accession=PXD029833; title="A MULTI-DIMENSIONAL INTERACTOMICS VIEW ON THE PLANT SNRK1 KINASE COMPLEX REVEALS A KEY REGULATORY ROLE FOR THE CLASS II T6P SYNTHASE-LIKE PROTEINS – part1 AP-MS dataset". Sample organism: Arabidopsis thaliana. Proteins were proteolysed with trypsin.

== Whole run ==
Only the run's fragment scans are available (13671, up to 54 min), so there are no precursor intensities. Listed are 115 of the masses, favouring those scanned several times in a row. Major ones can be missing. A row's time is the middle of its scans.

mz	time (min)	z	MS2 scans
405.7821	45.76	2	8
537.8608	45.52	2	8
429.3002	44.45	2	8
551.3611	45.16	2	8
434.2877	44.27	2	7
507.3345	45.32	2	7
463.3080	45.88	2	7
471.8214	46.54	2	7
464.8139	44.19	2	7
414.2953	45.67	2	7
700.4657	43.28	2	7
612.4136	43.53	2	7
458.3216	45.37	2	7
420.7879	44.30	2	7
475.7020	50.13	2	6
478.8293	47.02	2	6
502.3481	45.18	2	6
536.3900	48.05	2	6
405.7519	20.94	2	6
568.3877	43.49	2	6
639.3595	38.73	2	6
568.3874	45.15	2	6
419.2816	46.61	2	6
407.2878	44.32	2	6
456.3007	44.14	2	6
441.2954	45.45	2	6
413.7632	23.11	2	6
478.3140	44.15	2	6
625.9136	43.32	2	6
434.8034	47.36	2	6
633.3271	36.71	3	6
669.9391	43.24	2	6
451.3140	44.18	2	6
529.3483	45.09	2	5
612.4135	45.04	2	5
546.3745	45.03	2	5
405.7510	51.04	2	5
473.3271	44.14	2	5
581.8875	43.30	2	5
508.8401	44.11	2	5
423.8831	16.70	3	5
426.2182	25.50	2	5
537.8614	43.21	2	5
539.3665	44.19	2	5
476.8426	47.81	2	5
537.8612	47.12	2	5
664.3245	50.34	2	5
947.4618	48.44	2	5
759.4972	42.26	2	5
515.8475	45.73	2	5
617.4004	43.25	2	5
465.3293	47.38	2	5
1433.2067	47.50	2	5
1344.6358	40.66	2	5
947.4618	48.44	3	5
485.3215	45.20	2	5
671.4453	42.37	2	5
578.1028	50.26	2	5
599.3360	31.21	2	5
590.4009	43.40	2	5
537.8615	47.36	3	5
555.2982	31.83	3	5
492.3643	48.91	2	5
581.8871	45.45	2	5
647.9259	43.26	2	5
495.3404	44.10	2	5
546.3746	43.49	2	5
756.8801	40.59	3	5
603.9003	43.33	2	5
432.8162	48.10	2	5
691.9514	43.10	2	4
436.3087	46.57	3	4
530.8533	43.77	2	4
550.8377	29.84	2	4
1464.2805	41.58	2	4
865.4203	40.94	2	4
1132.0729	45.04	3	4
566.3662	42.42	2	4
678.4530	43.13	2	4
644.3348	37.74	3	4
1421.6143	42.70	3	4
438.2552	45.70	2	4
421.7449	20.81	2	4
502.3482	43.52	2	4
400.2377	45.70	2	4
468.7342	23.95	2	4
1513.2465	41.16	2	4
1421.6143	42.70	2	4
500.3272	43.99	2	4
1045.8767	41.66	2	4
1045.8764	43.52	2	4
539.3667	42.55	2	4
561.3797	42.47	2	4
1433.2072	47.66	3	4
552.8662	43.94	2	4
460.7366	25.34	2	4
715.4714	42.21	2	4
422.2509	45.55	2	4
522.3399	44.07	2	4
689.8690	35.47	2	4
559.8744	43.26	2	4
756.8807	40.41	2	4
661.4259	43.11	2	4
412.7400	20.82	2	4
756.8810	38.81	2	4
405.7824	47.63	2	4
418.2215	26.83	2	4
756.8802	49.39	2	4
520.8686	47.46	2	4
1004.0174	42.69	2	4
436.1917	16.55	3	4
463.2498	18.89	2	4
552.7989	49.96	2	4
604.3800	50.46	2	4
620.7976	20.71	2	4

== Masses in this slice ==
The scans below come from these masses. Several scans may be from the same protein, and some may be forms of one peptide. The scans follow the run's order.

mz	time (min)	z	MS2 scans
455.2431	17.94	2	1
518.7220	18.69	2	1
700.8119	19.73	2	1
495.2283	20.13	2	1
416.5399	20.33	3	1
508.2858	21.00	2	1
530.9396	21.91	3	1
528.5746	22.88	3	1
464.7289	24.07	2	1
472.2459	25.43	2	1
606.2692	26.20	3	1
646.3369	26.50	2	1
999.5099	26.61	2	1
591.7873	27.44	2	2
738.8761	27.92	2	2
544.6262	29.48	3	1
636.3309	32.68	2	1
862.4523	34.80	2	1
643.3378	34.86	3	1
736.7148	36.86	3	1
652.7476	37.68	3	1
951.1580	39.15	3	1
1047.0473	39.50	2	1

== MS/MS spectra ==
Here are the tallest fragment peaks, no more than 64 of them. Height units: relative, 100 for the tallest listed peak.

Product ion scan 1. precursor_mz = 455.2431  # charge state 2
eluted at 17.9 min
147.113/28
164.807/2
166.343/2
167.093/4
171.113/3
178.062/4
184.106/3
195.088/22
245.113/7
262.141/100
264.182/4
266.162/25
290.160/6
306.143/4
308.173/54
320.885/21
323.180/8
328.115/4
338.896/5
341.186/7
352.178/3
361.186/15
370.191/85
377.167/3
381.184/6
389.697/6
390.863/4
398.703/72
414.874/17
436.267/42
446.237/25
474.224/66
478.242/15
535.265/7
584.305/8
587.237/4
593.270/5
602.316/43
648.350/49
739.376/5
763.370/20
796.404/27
First choice: LGHKPDDK
Confidence: 99%
Interpreted peaks: [(147.113, "y1+"), (262.141, "y2+"), (377.167, "y3+"), (474.224, "y4+"), (602.316, "y5+"), (739.376, "y6+"), (370.191, "y6++"), (796.404, "y7+"), (398.703, "y7++"), (171.113, "b2+"), (308.173, "b3+"), (436.267, "b4+"), (648.350, "b6+"), (763.370, "b7+"), (245.113, "y2-NH3+"), (584.305, "y5-H2O+"), (361.186, "y6-H2O++"), (389.697, "y7-H2O++"), (290.160, "b3-H2O+"), (446.237, "precursor-H2O++"), (167.093, "int(GH-CO)"), (195.088, "int(GH)"), (266.162, "int(HK)"), (328.115, "int(PDD)"), (341.186, "int(KPD)"), (478.242, "int(HKPD)")]

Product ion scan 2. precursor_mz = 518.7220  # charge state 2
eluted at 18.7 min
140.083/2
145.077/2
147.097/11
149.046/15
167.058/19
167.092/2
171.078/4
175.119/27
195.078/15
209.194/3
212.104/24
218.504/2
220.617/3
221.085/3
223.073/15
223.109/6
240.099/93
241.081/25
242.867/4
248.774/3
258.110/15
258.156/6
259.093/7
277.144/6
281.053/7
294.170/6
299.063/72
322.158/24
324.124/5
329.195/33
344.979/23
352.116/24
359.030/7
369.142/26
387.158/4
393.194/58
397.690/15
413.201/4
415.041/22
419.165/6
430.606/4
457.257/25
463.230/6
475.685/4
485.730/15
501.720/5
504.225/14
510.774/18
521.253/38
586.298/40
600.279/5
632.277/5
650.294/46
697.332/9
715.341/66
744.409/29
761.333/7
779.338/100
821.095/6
First choice: EQEEQAM[Oxidation]R
Confidence: 99%
Interpreted peaks: [(175.119, "y1+"), (322.158, "y2+"), (393.194, "y3+"), (521.253, "y4+"), (650.294, "y5+"), (779.338, "y6+"), (258.110, "b2+"), (387.158, "b3+"), (258.156, "y2-CH4SO+"), (329.195, "y3-CH4SO+"), (457.257, "y4-CH4SO+"), (504.225, "y4-NH3+"), (586.298, "y5-CH4SO+"), (632.277, "y5-H2O+"), (715.341, "y6-CH4SO+"), (761.333, "y6-H2O+"), (240.099, "b2-H2O+"), (241.081, "b2-NH3+"), (369.142, "b3-H2O+"), (259.093, "int(EE)")]

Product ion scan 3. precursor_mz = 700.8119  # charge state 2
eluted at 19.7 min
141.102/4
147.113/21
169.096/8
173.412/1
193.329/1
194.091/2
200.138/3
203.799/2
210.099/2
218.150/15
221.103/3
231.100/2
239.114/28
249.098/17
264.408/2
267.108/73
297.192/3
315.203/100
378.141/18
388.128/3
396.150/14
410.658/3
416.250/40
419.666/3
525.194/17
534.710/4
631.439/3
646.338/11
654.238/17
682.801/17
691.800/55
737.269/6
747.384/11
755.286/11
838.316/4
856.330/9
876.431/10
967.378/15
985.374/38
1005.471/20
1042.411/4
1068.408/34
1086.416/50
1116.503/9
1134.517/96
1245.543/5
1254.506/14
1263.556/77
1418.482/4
First choice: HEEEETTETPAK
Confidence: 99%
Interpreted peaks: [(147.113, "y1+"), (218.150, "y2+"), (315.203, "y3+"), (416.250, "y4+"), (646.338, "y6+"), (747.384, "y7+"), (876.431, "y8+"), (1005.471, "y9+"), (1134.517, "y10+"), (1263.556, "y11+"), (267.108, "b2+"), (396.150, "b3+"), (525.194, "b4+"), (654.238, "b5+"), (755.286, "b6+"), (378.141, "b6++"), (856.330, "b7+"), (985.374, "b8+"), (1086.416, "b9+"), (1254.506, "b11+"), (200.138, "y2-H2O+"), (297.192, "y3-H2O+"), (1116.503, "y10-H2O+"), (1245.543, "y11-H2O+"), (249.098, "b2-H2O+"), (737.269, "b6-H2O+"), (838.316, "b7-H2O+"), (419.666, "b7-H2O++"), (1068.408, "b9-H2O+"), (534.710, "b9-H2O++"), (239.114, "a2+"), (691.800, "precursor-H2O++"), (141.102, "int(PA-CO)"), (169.096, "int(PA)")]

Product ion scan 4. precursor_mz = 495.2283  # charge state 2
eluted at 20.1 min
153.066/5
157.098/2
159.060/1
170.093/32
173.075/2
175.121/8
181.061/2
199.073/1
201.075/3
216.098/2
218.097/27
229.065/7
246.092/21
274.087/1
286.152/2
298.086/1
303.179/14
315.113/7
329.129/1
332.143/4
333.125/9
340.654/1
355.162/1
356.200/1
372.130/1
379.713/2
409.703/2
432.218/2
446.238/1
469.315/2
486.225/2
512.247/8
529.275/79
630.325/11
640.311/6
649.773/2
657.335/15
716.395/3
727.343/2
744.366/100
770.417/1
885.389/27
First choice: NMSQPEQR
Confidence: 99%
Interpreted peaks: [(175.121, "y1+"), (303.179, "y2+"), (432.218, "y3+"), (529.275, "y4+"), (657.335, "y5+"), (744.366, "y6+"), (246.092, "b2+"), (333.125, "b3+"), (286.152, "y2-NH3+"), (512.247, "y4-NH3+"), (640.311, "y5-NH3+"), (727.343, "y6-NH3+"), (229.065, "b2-NH3+"), (315.113, "b3-H2O+"), (218.097, "a2+"), (486.225, "precursor-H2O++"), (216.098, "int(SQ)"), (355.162, "int(QPE)")]

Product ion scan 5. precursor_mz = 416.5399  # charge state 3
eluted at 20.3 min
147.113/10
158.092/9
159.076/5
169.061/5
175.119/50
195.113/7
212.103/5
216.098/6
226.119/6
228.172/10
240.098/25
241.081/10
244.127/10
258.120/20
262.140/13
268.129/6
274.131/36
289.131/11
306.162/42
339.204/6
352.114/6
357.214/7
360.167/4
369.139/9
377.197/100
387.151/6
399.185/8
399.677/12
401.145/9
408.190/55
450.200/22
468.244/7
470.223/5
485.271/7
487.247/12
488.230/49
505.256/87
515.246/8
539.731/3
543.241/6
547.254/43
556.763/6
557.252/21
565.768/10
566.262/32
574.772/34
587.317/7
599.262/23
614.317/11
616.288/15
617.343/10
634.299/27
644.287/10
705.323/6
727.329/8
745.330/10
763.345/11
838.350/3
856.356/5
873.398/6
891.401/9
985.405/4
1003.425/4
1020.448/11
First choice: VKEQEEQAMR
Confidence: 99%
Interpreted peaks: [(175.119, "y1+"), (306.162, "y2+"), (377.197, "y3+"), (505.256, "y4+"), (634.299, "y5+"), (763.345, "y6+"), (891.401, "y7+"), (1020.448, "y8+"), (574.772, "y9++"), (228.172, "b2+"), (357.214, "b3+"), (485.271, "b4+"), (614.317, "b5+"), (158.092, "y1-NH3+"), (289.131, "y2-NH3+"), (360.167, "y3-NH3+"), (487.247, "y4-H2O+"), (488.230, "y4-NH3+"), (616.288, "y5-H2O+"), (745.330, "y6-H2O+"), (873.398, "y7-H2O+"), (1003.425, "y8-NH3+"), (565.768, "y9-H2O++"), (566.262, "y9-NH3++"), (339.204, "b3-H2O+"), (468.244, "b4-NH3+"), (369.139, "int(EQE-H2O)"), (387.151, "int(EQE)"), (515.246, "int(KEQE)")]

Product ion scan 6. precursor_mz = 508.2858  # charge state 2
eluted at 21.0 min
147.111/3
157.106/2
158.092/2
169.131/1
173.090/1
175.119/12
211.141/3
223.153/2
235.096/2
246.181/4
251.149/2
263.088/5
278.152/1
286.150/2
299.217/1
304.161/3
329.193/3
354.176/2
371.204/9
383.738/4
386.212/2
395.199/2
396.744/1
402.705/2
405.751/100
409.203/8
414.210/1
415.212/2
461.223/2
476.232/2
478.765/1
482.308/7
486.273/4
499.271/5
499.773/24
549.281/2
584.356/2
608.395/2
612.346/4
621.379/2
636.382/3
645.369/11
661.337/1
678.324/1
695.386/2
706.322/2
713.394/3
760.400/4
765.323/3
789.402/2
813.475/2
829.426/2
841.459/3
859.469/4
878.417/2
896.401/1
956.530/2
First choice: RVDQITQR
Confidence: 99%
Interpreted peaks: [(175.119, "y1+"), (645.369, "y5+"), (760.400, "y6+"), (859.469, "y7+"), (371.204, "b3+"), (612.346, "b5+"), (713.394, "b6+"), (841.459, "b7+"), (158.092, "y1-NH3+"), (286.150, "y2-NH3+"), (386.212, "y3-H2O+"), (354.176, "b3-NH3+"), (695.386, "b6-H2O+"), (584.356, "a5+"), (499.773, "precursor-NH3++")]

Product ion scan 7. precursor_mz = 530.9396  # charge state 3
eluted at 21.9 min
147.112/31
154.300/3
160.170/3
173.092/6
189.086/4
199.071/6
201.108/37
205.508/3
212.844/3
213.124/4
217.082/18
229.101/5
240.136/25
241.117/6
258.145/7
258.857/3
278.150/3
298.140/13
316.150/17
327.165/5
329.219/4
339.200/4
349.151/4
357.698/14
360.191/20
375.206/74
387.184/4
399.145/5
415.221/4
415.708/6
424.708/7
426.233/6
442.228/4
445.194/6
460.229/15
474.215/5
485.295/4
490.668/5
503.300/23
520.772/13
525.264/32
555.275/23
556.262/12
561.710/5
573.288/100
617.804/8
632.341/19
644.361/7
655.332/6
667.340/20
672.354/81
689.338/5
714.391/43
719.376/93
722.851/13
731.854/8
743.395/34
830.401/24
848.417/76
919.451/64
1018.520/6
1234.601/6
First choice: KEVSEVAESEKPMK
Confidence: 99%
Interpreted peaks: [(147.112, "y1+"), (278.150, "y2+"), (375.206, "y3+"), (503.300, "y4+"), (632.341, "y5+"), (719.376, "y6+"), (360.191, "y6++"), (848.417, "y7+"), (424.708, "y7++"), (919.451, "y8+"), (460.229, "y8++"), (1018.520, "y9+"), (1234.601, "y11+"), (617.804, "y11++"), (667.340, "y12++"), (731.854, "y13++"), (258.145, "b2+"), (573.288, "b5+"), (672.354, "b6+"), (743.395, "b7+"), (722.851, "b13++"), (830.401, "y7-H2O+"), (415.708, "y7-H2O++"), (240.136, "b2-H2O+"), (241.117, "b2-NH3+"), (339.200, "b3-H2O+"), (426.233, "b4-H2O+"), (555.275, "b5-H2O+"), (556.262, "b5-NH3+"), (655.332, "b6-NH3+"), (329.219, "a3+"), (644.361, "a6+"), (525.264, "precursor-NH3+++"), (189.086, "int(SE-CO)"), (199.071, "int(SE-H2O)"), (217.082, "int(SE)"), (229.101, "int(PM)"), (298.140, "int(EVS-H2O)"), (316.150, "int(EVS)"), (387.184, "int(SEVA)"), (415.221, "int(VSEV)"), (442.228, "int(SEKP)"), (445.194, "int(EVSE)"), (474.215, "int(ESEK)")]

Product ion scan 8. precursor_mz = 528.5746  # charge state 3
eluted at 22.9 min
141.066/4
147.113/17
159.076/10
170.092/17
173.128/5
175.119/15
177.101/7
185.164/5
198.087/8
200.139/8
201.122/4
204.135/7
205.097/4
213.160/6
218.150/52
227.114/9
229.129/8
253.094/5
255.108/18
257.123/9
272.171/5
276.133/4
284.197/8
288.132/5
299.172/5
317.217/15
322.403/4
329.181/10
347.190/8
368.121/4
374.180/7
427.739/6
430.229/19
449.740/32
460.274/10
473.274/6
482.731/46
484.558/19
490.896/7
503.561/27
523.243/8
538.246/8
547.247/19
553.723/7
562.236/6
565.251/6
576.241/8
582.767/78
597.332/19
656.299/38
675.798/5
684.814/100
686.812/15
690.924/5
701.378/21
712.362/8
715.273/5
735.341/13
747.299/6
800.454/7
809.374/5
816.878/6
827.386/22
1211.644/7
First choice: GGTGFAEHDDHLEAK
Confidence: 99%
Interpreted peaks: [(147.113, "y1+"), (218.150, "y2+"), (347.190, "y3+"), (460.274, "y4+"), (597.332, "y5+"), (299.172, "y5++"), (712.362, "y6+"), (827.386, "y7+"), (482.731, "y8++"), (547.247, "y9++"), (582.767, "y10++"), (656.299, "y11++"), (684.814, "y12++"), (735.341, "y13++"), (200.139, "y2-H2O+"), (201.122, "y2-NH3+"), (329.181, "y3-H2O+"), (809.374, "y7-H2O+"), (538.246, "y9-H2O++"), (675.798, "y12-H2O++"), (198.087, "b3-H2O+"), (255.108, "b4-H2O+"), (553.723, "b11-H2O++"), (141.066, "int(GT-H2O)"), (159.076, "int(GT)"), (177.101, "int(GF-CO)"), (205.097, "int(GF)"), (253.094, "int(HD)"), (276.133, "int(GFA)"), (368.121, "int(HDD)")]

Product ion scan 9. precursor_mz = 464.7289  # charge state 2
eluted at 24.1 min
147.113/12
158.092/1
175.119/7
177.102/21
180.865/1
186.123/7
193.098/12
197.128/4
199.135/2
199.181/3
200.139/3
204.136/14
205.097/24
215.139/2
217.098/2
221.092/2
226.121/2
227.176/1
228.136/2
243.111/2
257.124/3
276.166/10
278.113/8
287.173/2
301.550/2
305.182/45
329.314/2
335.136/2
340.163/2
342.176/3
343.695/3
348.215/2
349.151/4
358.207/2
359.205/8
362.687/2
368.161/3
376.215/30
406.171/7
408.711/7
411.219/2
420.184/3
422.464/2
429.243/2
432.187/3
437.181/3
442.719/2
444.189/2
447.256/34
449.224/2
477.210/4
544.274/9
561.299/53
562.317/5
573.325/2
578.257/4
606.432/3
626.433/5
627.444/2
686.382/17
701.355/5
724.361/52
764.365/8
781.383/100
First choice: FGYNAATGK
Confidence: 99%
Interpreted peaks: [(147.113, "y1+"), (204.136, "y2+"), (305.182, "y3+"), (376.215, "y4+"), (447.256, "y5+"), (561.299, "y6+"), (724.361, "y7+"), (362.687, "y7++"), (781.383, "y8+"), (205.097, "b2+"), (368.161, "b3+"), (186.123, "y2-H2O+"), (287.173, "y3-H2O+"), (358.207, "y4-H2O+"), (429.243, "y5-H2O+"), (544.274, "y6-NH3+"), (177.102, "a2+"), (340.163, "a3+"), (193.098, "int(GY-CO)"), (221.092, "int(GY)"), (257.124, "int(NAA)"), (278.113, "int(YN)"), (335.136, "int(GYN)"), (349.151, "int(YNA)"), (406.171, "int(GYNA)")]

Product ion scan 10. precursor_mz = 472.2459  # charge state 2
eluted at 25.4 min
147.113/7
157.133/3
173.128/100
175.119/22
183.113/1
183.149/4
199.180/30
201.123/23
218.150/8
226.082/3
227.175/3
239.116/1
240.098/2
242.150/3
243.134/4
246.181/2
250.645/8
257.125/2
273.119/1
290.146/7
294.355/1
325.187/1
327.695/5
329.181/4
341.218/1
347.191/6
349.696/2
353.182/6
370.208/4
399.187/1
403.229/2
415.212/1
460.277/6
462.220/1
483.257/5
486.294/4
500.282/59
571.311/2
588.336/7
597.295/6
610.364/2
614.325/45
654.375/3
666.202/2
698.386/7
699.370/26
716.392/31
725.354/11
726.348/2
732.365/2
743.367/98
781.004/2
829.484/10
First choice: SIENPIDR
Confidence: 99%
Interpreted peaks: [(175.119, "y1+"), (290.146, "y2+"), (403.229, "y3+"), (500.282, "y4+"), (250.645, "y4++"), (614.325, "y5+"), (743.367, "y6+"), (201.123, "b2+"), (273.119, "y2-NH3+"), (483.257, "y4-NH3+"), (597.295, "y5-NH3+"), (725.354, "y6-H2O+"), (726.348, "y6-NH3+"), (183.113, "b2-H2O+"), (173.128, "a2+"), (243.134, "int(IE)"), (325.187, "int(NPI)")]

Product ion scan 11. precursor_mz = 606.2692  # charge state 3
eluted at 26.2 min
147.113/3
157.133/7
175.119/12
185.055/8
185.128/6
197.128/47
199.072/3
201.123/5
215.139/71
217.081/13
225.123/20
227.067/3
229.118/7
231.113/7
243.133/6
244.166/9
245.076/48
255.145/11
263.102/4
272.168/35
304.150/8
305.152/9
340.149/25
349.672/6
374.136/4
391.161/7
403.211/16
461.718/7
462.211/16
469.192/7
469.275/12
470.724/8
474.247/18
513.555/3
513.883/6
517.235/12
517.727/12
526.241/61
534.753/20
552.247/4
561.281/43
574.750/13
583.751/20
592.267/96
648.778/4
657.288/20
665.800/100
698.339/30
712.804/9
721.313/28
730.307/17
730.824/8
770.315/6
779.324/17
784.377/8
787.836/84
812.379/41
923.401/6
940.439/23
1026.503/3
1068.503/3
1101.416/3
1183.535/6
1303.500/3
First choice: ELDEFDQQNHSAMPR
Confidence: 99%
Interpreted peaks: [(175.119, "y1+"), (272.168, "y2+"), (403.211, "y3+"), (474.247, "y4+"), (561.281, "y5+"), (698.339, "y6+"), (349.672, "y6++"), (812.379, "y7+"), (940.439, "y8+"), (470.724, "y8++"), (1068.503, "y9+"), (534.753, "y9++"), (1183.535, "y10+"), (592.267, "y10++"), (665.800, "y11++"), (787.836, "y13++"), (243.133, "b2+"), (255.145, "y2-NH3+"), (229.118, "y4-NH3++"), (461.718, "y8-H2O++"), (462.211, "y8-NH3++"), (526.241, "y9-NH3++"), (583.751, "y10-NH3++"), (657.288, "y11-NH3++"), (721.313, "y12-H2O++"), (779.324, "y13-NH3++"), (225.123, "b2-H2O+"), (340.149, "b3-H2O+"), (469.192, "b4-H2O+"), (215.139, "a2+"), (217.081, "int(DE-CO)"), (227.067, "int(DE-H2O)"), (245.076, "int(DE)"), (263.102, "int(FD)"), (391.161, "int(FDQ)")]

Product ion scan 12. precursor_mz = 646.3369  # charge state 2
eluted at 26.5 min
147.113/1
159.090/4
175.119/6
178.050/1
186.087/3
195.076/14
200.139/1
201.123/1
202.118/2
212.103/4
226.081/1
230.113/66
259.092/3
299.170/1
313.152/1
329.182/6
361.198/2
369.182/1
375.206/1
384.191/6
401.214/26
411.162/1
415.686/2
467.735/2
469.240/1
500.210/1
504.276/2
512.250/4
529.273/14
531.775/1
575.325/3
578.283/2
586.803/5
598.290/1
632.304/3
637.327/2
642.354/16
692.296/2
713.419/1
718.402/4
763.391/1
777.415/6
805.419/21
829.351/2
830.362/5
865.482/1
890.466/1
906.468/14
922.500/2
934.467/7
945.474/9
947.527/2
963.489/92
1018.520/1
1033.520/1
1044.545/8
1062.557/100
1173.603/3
First choice: TQVGTYLQPER
Confidence: 99%
Interpreted peaks: [(175.119, "y1+"), (401.214, "y3+"), (529.273, "y4+"), (642.354, "y5+"), (805.419, "y6+"), (906.468, "y7+"), (963.489, "y8+"), (1062.557, "y9+"), (230.113, "b2+"), (329.182, "b3+"), (763.391, "b7+"), (384.191, "y3-NH3+"), (512.250, "y4-NH3+"), (945.474, "y8-H2O+"), (1044.545, "y9-H2O+"), (586.803, "y10-H2O++"), (212.103, "b2-H2O+"), (469.240, "b5-H2O+"), (632.304, "b6-H2O+"), (202.118, "a2+"), (637.327, "precursor-H2O++")]

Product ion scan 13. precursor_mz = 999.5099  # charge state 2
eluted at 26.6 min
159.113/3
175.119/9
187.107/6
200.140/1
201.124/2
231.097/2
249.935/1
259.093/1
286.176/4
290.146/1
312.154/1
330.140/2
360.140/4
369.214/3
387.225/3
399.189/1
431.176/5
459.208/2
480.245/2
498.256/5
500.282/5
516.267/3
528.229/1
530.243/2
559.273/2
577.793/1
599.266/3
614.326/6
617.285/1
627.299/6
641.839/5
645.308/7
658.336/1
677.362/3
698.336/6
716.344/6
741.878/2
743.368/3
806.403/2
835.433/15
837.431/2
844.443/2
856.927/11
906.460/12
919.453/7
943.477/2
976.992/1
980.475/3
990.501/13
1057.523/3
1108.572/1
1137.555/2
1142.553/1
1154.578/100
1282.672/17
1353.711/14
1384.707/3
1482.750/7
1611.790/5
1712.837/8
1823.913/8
Relative to scan 10, the neutral mass is about 1054.53 Da heavier. Recurring here: scan 10's y1+, y2+, y4+, y5+ and y6+.
First choice: SVVTEEAKPNSIENPIDR
Confidence: 99%
Interpreted peaks: [(175.119, "y1+"), (290.146, "y2+"), (500.282, "y4+"), (614.326, "y5+"), (743.368, "y6+"), (943.477, "y8+"), (1057.523, "y9+"), (1154.578, "y10+"), (577.793, "y10++"), (1282.672, "y11+"), (641.839, "y11++"), (1353.711, "y12+"), (677.362, "y12++"), (1482.750, "y13+"), (741.878, "y13++"), (1611.790, "y14+"), (806.403, "y14++"), (1712.837, "y15+"), (856.927, "y15++"), (906.460, "y16++"), (187.107, "b2+"), (286.176, "b3+"), (387.225, "b4+"), (516.267, "b5+"), (645.308, "b6+"), (716.344, "b7+"), (844.443, "b8+"), (1142.553, "b11+"), (1384.707, "b13+"), (1823.913, "b17+"), (1137.555, "y10-NH3+"), (369.214, "b4-H2O+"), (498.256, "b5-H2O+"), (627.299, "b6-H2O+"), (698.336, "b7-H2O+"), (159.113, "a2+"), (990.501, "precursor-H2O++"), (200.140, "int(AK)"), (201.124, "int(VT)"), (231.097, "int(TE)"), (259.093, "int(EE)"), (360.140, "int(TEE)"), (431.176, "int(TEEA)"), (459.208, "int(VTEE)")]

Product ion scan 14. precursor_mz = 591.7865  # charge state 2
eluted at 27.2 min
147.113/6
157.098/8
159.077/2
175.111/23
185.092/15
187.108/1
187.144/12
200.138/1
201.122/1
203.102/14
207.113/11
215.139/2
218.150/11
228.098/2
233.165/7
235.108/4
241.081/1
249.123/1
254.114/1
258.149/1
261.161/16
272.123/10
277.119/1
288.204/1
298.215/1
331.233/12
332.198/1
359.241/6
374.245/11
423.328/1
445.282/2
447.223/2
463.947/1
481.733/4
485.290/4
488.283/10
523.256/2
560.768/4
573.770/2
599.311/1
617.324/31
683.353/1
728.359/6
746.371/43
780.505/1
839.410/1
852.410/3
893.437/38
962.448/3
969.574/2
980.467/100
First choice: TTSFEEEALR
Confidence: 99%
Interpreted peaks: [(288.204, "y2+"), (359.241, "y3+"), (488.283, "y4+"), (617.324, "y5+"), (746.371, "y6+"), (893.437, "y7+"), (447.223, "y7++"), (980.467, "y8+"), (203.102, "b2+"), (599.311, "y5-H2O+"), (728.359, "y6-H2O+"), (481.733, "y8-H2O++"), (185.092, "b2-H2O+"), (272.123, "b3-H2O+"), (175.111, "a2+"), (207.113, "int(SF-CO)"), (235.108, "int(SF)"), (249.123, "int(FE-CO)"), (277.119, "int(FE)")]

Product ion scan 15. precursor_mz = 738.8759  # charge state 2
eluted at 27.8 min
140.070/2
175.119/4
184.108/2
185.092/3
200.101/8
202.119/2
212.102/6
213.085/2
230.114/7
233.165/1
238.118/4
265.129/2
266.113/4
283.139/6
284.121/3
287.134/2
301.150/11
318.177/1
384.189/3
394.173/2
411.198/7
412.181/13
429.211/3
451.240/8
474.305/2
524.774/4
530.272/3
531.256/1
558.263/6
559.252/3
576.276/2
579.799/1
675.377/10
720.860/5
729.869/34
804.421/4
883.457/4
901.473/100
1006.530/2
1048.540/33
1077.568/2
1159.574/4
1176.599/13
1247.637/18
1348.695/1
First choice: no confident match

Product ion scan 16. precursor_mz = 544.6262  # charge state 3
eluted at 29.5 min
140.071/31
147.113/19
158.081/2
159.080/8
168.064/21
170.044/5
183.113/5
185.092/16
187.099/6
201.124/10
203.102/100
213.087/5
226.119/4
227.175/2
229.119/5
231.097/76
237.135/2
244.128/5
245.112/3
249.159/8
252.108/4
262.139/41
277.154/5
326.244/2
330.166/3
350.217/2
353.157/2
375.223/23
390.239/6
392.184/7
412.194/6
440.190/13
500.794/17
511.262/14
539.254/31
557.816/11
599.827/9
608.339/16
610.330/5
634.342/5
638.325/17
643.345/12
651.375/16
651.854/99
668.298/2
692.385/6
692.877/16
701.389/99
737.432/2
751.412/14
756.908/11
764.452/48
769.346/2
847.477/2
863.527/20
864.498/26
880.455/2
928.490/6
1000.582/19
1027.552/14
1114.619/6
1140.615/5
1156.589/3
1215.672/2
First choice: no reliable match

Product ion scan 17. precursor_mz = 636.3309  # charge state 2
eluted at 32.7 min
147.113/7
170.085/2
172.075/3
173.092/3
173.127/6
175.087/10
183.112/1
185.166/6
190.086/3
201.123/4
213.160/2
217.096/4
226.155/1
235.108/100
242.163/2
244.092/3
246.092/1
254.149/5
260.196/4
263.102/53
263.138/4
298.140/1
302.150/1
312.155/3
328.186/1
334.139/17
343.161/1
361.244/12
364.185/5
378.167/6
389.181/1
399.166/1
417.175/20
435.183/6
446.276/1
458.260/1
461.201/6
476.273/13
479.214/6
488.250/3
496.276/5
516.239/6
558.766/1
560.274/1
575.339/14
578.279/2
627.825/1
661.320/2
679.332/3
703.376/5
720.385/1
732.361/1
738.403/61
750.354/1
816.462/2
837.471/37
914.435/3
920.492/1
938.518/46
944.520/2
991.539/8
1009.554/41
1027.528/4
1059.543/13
First choice: none found

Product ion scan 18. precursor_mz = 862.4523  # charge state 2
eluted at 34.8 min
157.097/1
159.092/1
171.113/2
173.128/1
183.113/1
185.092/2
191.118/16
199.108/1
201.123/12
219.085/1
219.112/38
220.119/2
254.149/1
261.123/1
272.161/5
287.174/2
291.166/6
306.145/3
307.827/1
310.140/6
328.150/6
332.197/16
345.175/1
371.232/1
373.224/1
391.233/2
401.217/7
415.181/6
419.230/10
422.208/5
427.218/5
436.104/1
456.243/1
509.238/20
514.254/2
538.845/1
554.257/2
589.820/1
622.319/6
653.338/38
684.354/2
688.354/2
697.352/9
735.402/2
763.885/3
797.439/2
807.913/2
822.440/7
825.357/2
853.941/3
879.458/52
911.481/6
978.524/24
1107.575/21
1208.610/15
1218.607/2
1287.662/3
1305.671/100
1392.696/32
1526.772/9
First choice: FALSPTEVGSLISMGSK
Confidence: 99%
Interpreted peaks: [(291.166, "y3+"), (422.208, "y4+"), (509.238, "y5+"), (622.319, "y6+"), (735.402, "y7+"), (822.440, "y8+"), (879.458, "y9+"), (978.524, "y10+"), (1107.575, "y11+"), (1208.610, "y12+"), (1305.671, "y13+"), (653.338, "y13++"), (1392.696, "y14+"), (219.112, "b2+"), (332.197, "b3+"), (419.230, "b4+"), (1287.662, "y13-H2O+"), (688.354, "y14-NH3++"), (401.217, "b4-H2O+"), (191.118, "a2+"), (391.233, "a4+"), (853.941, "precursor-NH3++"), (157.097, "int(VG)"), (171.113, "int(PT-CO)"), (173.128, "int(LS-CO)"), (183.113, "int(LS-H2O)"), (185.092, "int(SP)"), (199.108, "int(PT)"), (201.123, "int(LS)"), (254.149, "int(ALS-H2O)"), (272.161, "int(ALS)"), (310.140, "int(PTE-H2O)"), (328.150, "int(PTE)"), (415.181, "int(SPTE)"), (427.218, "int(PTEV)")]

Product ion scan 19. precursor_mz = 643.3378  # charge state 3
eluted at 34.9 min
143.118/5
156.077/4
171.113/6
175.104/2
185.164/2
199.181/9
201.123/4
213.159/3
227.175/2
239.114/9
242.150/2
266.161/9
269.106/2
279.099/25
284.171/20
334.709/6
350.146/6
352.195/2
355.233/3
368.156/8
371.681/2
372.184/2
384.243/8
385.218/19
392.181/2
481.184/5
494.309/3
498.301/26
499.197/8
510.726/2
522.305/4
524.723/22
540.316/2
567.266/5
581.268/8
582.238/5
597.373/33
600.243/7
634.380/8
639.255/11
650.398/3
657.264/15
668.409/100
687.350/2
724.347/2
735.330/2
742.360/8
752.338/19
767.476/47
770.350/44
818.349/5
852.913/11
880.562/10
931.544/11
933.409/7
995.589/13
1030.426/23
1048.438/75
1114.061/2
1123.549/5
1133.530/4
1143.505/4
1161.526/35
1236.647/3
First choice: ETHMTGIYDLVAVLTHK
Confidence: 99%
Interpreted peaks: [(284.171, "y2+"), (385.218, "y3+"), (498.301, "y4+"), (597.373, "y5+"), (668.409, "y6+"), (334.709, "y6++"), (767.476, "y7+"), (384.243, "y7++"), (880.562, "y8+"), (995.589, "y9+"), (368.156, "b3+"), (499.197, "b4+"), (600.243, "b5+"), (657.264, "b6+"), (770.350, "b7+"), (933.409, "b8+"), (1048.438, "b9+"), (524.723, "b9++"), (1161.526, "b10+"), (581.268, "b10++"), (266.161, "y2-H2O+"), (650.398, "y6-H2O+"), (350.146, "b3-H2O+"), (481.184, "b4-H2O+"), (582.238, "b5-H2O+"), (639.255, "b6-H2O+"), (752.338, "b7-H2O+"), (1030.426, "b9-H2O+"), (1143.505, "b10-H2O+"), (742.360, "a7+"), (1133.530, "a10+"), (143.118, "int(GI-CO)"), (171.113, "int(GI)"), (185.164, "int(LV-CO)"), (213.159, "int(LV)"), (239.114, "int(TH)"), (269.106, "int(HM)"), (279.099, "int(YD)"), (352.195, "int(LTH)"), (392.181, "int(IYD)")]

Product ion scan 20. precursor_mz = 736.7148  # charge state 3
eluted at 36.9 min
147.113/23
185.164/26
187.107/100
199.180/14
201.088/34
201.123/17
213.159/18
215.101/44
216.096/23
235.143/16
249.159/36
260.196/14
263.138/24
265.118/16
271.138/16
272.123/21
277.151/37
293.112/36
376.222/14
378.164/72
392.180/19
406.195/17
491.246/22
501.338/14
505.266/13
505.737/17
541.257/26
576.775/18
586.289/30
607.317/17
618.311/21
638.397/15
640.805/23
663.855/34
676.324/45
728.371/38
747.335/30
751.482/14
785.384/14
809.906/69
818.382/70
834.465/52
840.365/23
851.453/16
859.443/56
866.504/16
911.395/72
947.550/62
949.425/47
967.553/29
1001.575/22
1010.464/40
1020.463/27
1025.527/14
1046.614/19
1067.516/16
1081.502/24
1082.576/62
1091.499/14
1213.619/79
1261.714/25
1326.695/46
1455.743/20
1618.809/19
First choice: DVYLVYELMDTDLHQIIK
Confidence: 99%
Interpreted peaks: [(147.113, "y1+"), (260.196, "y2+"), (501.338, "y4+"), (638.397, "y5+"), (751.482, "y6+"), (866.504, "y7+"), (967.553, "y8+"), (1082.576, "y9+"), (1213.619, "y10+"), (607.317, "y10++"), (1326.695, "y11+"), (663.855, "y11++"), (1455.743, "y12+"), (728.371, "y12++"), (1618.809, "y13+"), (809.906, "y13++"), (859.443, "y14++"), (215.101, "b2+"), (378.164, "b3+"), (491.246, "b4+"), (187.107, "a2+"), (185.164, "int(LV-CO)"), (213.159, "int(LV)"), (235.143, "int(VY-CO)"), (249.159, "int(YL-CO)"), (263.138, "int(VY)"), (265.118, "int(YE-CO)"), (277.151, "int(YL)"), (293.112, "int(YE)"), (376.222, "int(VYL)"), (392.180, "int(VYE)"), (406.195, "int(YEL)"), (505.266, "int(LVYE)")]

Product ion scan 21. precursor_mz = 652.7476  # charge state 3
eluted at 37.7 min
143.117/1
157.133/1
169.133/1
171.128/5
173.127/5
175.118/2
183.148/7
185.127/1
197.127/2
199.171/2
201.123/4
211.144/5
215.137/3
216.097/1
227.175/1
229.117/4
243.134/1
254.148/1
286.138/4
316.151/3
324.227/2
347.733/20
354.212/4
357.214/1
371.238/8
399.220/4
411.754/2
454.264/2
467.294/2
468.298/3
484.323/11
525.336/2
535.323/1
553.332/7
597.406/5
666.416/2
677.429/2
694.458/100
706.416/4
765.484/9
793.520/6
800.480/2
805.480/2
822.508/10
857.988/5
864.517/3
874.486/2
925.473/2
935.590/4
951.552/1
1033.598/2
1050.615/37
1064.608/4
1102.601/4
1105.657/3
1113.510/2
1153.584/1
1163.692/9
First choice: VPVGSLVLGIDLVPILPVR
Confidence: 98%
Interpreted peaks: [(175.118, "y1+"), (371.238, "y3+"), (484.323, "y4+"), (597.406, "y5+"), (694.458, "y6+"), (347.733, "y6++"), (793.520, "y7+"), (197.127, "b2+"), (553.332, "b6+"), (765.484, "b8+"), (822.508, "b9+"), (935.590, "b10+"), (1050.615, "b11+"), (1163.692, "b12+"), (354.212, "y3-NH3+"), (467.294, "y4-NH3+"), (677.429, "y6-NH3+"), (535.323, "b6-H2O+"), (169.133, "a2+"), (525.336, "a6+"), (173.127, "int(SL-CO)"), (183.148, "int(PI-CO)"), (201.123, "int(SL)"), (211.144, "int(PI)"), (227.175, "int(IL)"), (229.117, "int(ID)"), (254.148, "int(PVG)"), (286.138, "int(GID)"), (324.227, "int(PIL)"), (357.214, "int(VGSL)"), (399.220, "int(LGID)"), (454.264, "int(PVGSL)")]

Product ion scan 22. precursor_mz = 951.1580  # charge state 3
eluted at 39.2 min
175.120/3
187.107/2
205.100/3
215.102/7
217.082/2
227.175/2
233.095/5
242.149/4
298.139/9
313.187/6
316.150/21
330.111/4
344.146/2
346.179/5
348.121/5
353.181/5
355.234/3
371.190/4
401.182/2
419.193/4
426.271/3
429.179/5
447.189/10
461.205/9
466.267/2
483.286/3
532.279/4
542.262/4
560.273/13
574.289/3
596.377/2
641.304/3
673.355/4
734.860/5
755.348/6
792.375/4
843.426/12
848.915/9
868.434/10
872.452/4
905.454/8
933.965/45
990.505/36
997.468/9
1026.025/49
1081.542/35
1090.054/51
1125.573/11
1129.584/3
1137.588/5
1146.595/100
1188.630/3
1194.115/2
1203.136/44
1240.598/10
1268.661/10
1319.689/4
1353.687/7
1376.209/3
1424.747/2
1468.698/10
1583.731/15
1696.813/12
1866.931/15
First choice: VDTMIIQAIGLLDDLDKELNTYAMR
Confidence: 99%
Interpreted peaks: [(175.120, "y1+"), (641.304, "y5+"), (755.348, "y6+"), (868.434, "y7+"), (997.468, "y8+"), (1125.573, "y9+"), (1240.598, "y10+"), (1353.687, "y11+"), (1468.698, "y12+"), (734.860, "y12++"), (1583.731, "y13+"), (792.375, "y13++"), (1696.813, "y14+"), (848.915, "y14++"), (905.454, "y15++"), (1866.931, "y16+"), (933.965, "y16++"), (990.505, "y17++"), (1026.025, "y18++"), (1090.054, "y19++"), (1146.595, "y20++"), (1203.136, "y21++"), (1268.661, "y22++"), (215.102, "b2+"), (316.150, "b3+"), (447.189, "b4+"), (560.273, "b5+"), (673.355, "b6+"), (872.452, "b8+"), (1081.542, "y19-NH3++"), (1137.588, "y20-H2O++"), (298.139, "b3-H2O+"), (429.179, "b4-H2O+"), (542.262, "b5-H2O+"), (187.107, "a2+"), (419.193, "a4+"), (532.279, "a5+"), (205.100, "int(TM-CO)"), (217.082, "int(DT)"), (227.175, "int(II)"), (233.095, "int(TM)"), (242.149, "int(IQ)"), (313.187, "int(IQA)"), (330.111, "int(DTM-H2O)"), (344.146, "int(LDD)"), (346.179, "int(TMI)"), (348.121, "int(DTM)"), (355.234, "int(IIQ)"), (426.271, "int(IIQA)"), (461.205, "int(DTMI)")]

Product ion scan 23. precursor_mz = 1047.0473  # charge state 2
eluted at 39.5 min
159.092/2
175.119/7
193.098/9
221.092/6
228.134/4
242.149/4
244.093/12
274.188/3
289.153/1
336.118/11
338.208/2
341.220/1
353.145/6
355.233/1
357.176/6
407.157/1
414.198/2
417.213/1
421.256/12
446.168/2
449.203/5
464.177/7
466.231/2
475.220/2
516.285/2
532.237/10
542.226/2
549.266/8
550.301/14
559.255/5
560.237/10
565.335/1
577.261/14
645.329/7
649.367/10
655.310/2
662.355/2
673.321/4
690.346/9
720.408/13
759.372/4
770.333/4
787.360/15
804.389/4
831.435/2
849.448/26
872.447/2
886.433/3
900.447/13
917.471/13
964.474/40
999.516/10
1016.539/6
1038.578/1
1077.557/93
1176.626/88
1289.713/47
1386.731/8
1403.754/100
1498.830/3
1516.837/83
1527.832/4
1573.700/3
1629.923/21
First choice: GYDQLLNLVLDEAVEFVR
Confidence: 99%
Interpreted peaks: [(175.119, "y1+"), (274.188, "y2+"), (421.256, "y3+"), (550.301, "y4+"), (649.367, "y5+"), (720.408, "y6+"), (849.448, "y7+"), (964.474, "y8+"), (1077.557, "y9+"), (1176.626, "y10+"), (1289.713, "y11+"), (1403.754, "y12+"), (1516.837, "y13+"), (1629.923, "y14+"), (221.092, "b2+"), (336.118, "b3+"), (464.177, "b4+"), (577.261, "b5+"), (690.346, "b6+"), (804.389, "b7+"), (917.471, "b8+"), (1016.539, "b9+"), (831.435, "y7-H2O+"), (1386.731, "y12-NH3+"), (1498.830, "y13-H2O+"), (446.168, "b4-H2O+"), (559.255, "b5-H2O+"), (560.237, "b5-NH3+"), (673.321, "b6-NH3+"), (787.360, "b7-NH3+"), (900.447, "b8-NH3+"), (999.516, "b9-NH3+"), (193.098, "a2+"), (549.266, "a5+"), (662.355, "a6+"), (228.134, "int(LN)"), (242.149, "int(QL)"), (244.093, "int(DQ)"), (341.220, "int(LLN)"), (355.233, "int(QLL)"), (357.176, "int(DQL)"), (407.157, "int(YDQ)")]

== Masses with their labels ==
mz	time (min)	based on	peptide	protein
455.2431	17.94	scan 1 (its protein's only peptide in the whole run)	LGHKPDDK	At1g19525 (rests on one peptide)
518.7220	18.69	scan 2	EQEEQAM[Oxidation]R	hypothetical protein (A0A384L4L6)
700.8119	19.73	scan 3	HEEEETTETPAK	NOP5-2
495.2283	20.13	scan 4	NMSQPEQR	BUB3.1 (or a close relative)
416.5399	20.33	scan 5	VKEQEEQAMR	hypothetical protein (A0A384L4L6)
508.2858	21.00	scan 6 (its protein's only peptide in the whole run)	RVDQITQR	Transcription or splicing factor-like protein (Q9LHC3) (rests on one peptide)
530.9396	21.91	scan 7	KEVSEVAESEKPMK	Ribosomal protein L1p/L10e family (Q9LXT5)
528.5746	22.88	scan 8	GGTGFAEHDDHLEAK	CSU1
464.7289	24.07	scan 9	FGYNAATGK	CPN60B2 (or a close relative)
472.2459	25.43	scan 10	SIENPIDR	EIF4E1
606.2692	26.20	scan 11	ELDEFDQQNHSAMPR	CSU1
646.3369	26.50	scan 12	TQVGTYLQPER	BUB3.1
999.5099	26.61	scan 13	SVVTEEAKPNSIENPIDR	EIF4E1
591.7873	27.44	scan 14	TTSFEEEALR	CSU1
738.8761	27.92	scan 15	unassigned	-
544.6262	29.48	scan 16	unassigned	-
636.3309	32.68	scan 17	unassigned	-
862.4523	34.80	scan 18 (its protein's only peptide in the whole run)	FALSPTEVGSLISMGSK	WHY2 (rests on one peptide)
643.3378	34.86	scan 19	ETHMTGIYDLVAVLTHK	UBP6
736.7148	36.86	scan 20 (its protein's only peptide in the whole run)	DVYLVYELMDTDLHQIIK	MPK7 (or a close relative) (rests on one peptide)
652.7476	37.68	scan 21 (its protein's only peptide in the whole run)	VPVGSLVLGIDLVPILPVR	Putative rRNA methyltransferase (A0A7G2F2G4) (rests on one peptide)
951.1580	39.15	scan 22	VDTMIIQAIGLLDDLDKELNTYAMR	NOP5-2 (or a close relative)
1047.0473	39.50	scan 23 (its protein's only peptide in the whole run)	GYDQLLNLVLDEAVEFVR	LSM7 (rests on one peptide)

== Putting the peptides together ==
- Scans 2 and 5: 2 peptides of hypothetical protein (At3g52220, A0A384L4L6). These scans cover residues 72-81 of its 237 residues.
- Scans 3 and 22: 2 peptides of Probable nucleolar protein 5-2 (NOP5-2, Q9MAB3). These scans cover residues 157-181 and 509-520 of its 533 residues. 1 of the peptides could also come from a close relative.
- Scans 4 and 12: 2 peptides of Mitotic checkpoint protein BUB3.1 (BUB3.1, Q9LJN8). These scans cover residues 136-146 and 173-180 of its 340 residues. 1 of the peptides could also come from a close relative.
- Scans 8, 11 and 14: 3 peptides of E3 ubiquitin-protein ligase CSU1 (CSU1, Q9SY88). These scans cover residues 107-121, 142-151 and 277-291 of its 310 residues.
- Scans 10 and 13: 2 peptides of Eukaryotic translation initiation factor 4E-1 (EIF4E1, O23252). These scans cover residues 9-26 of its 235 residues.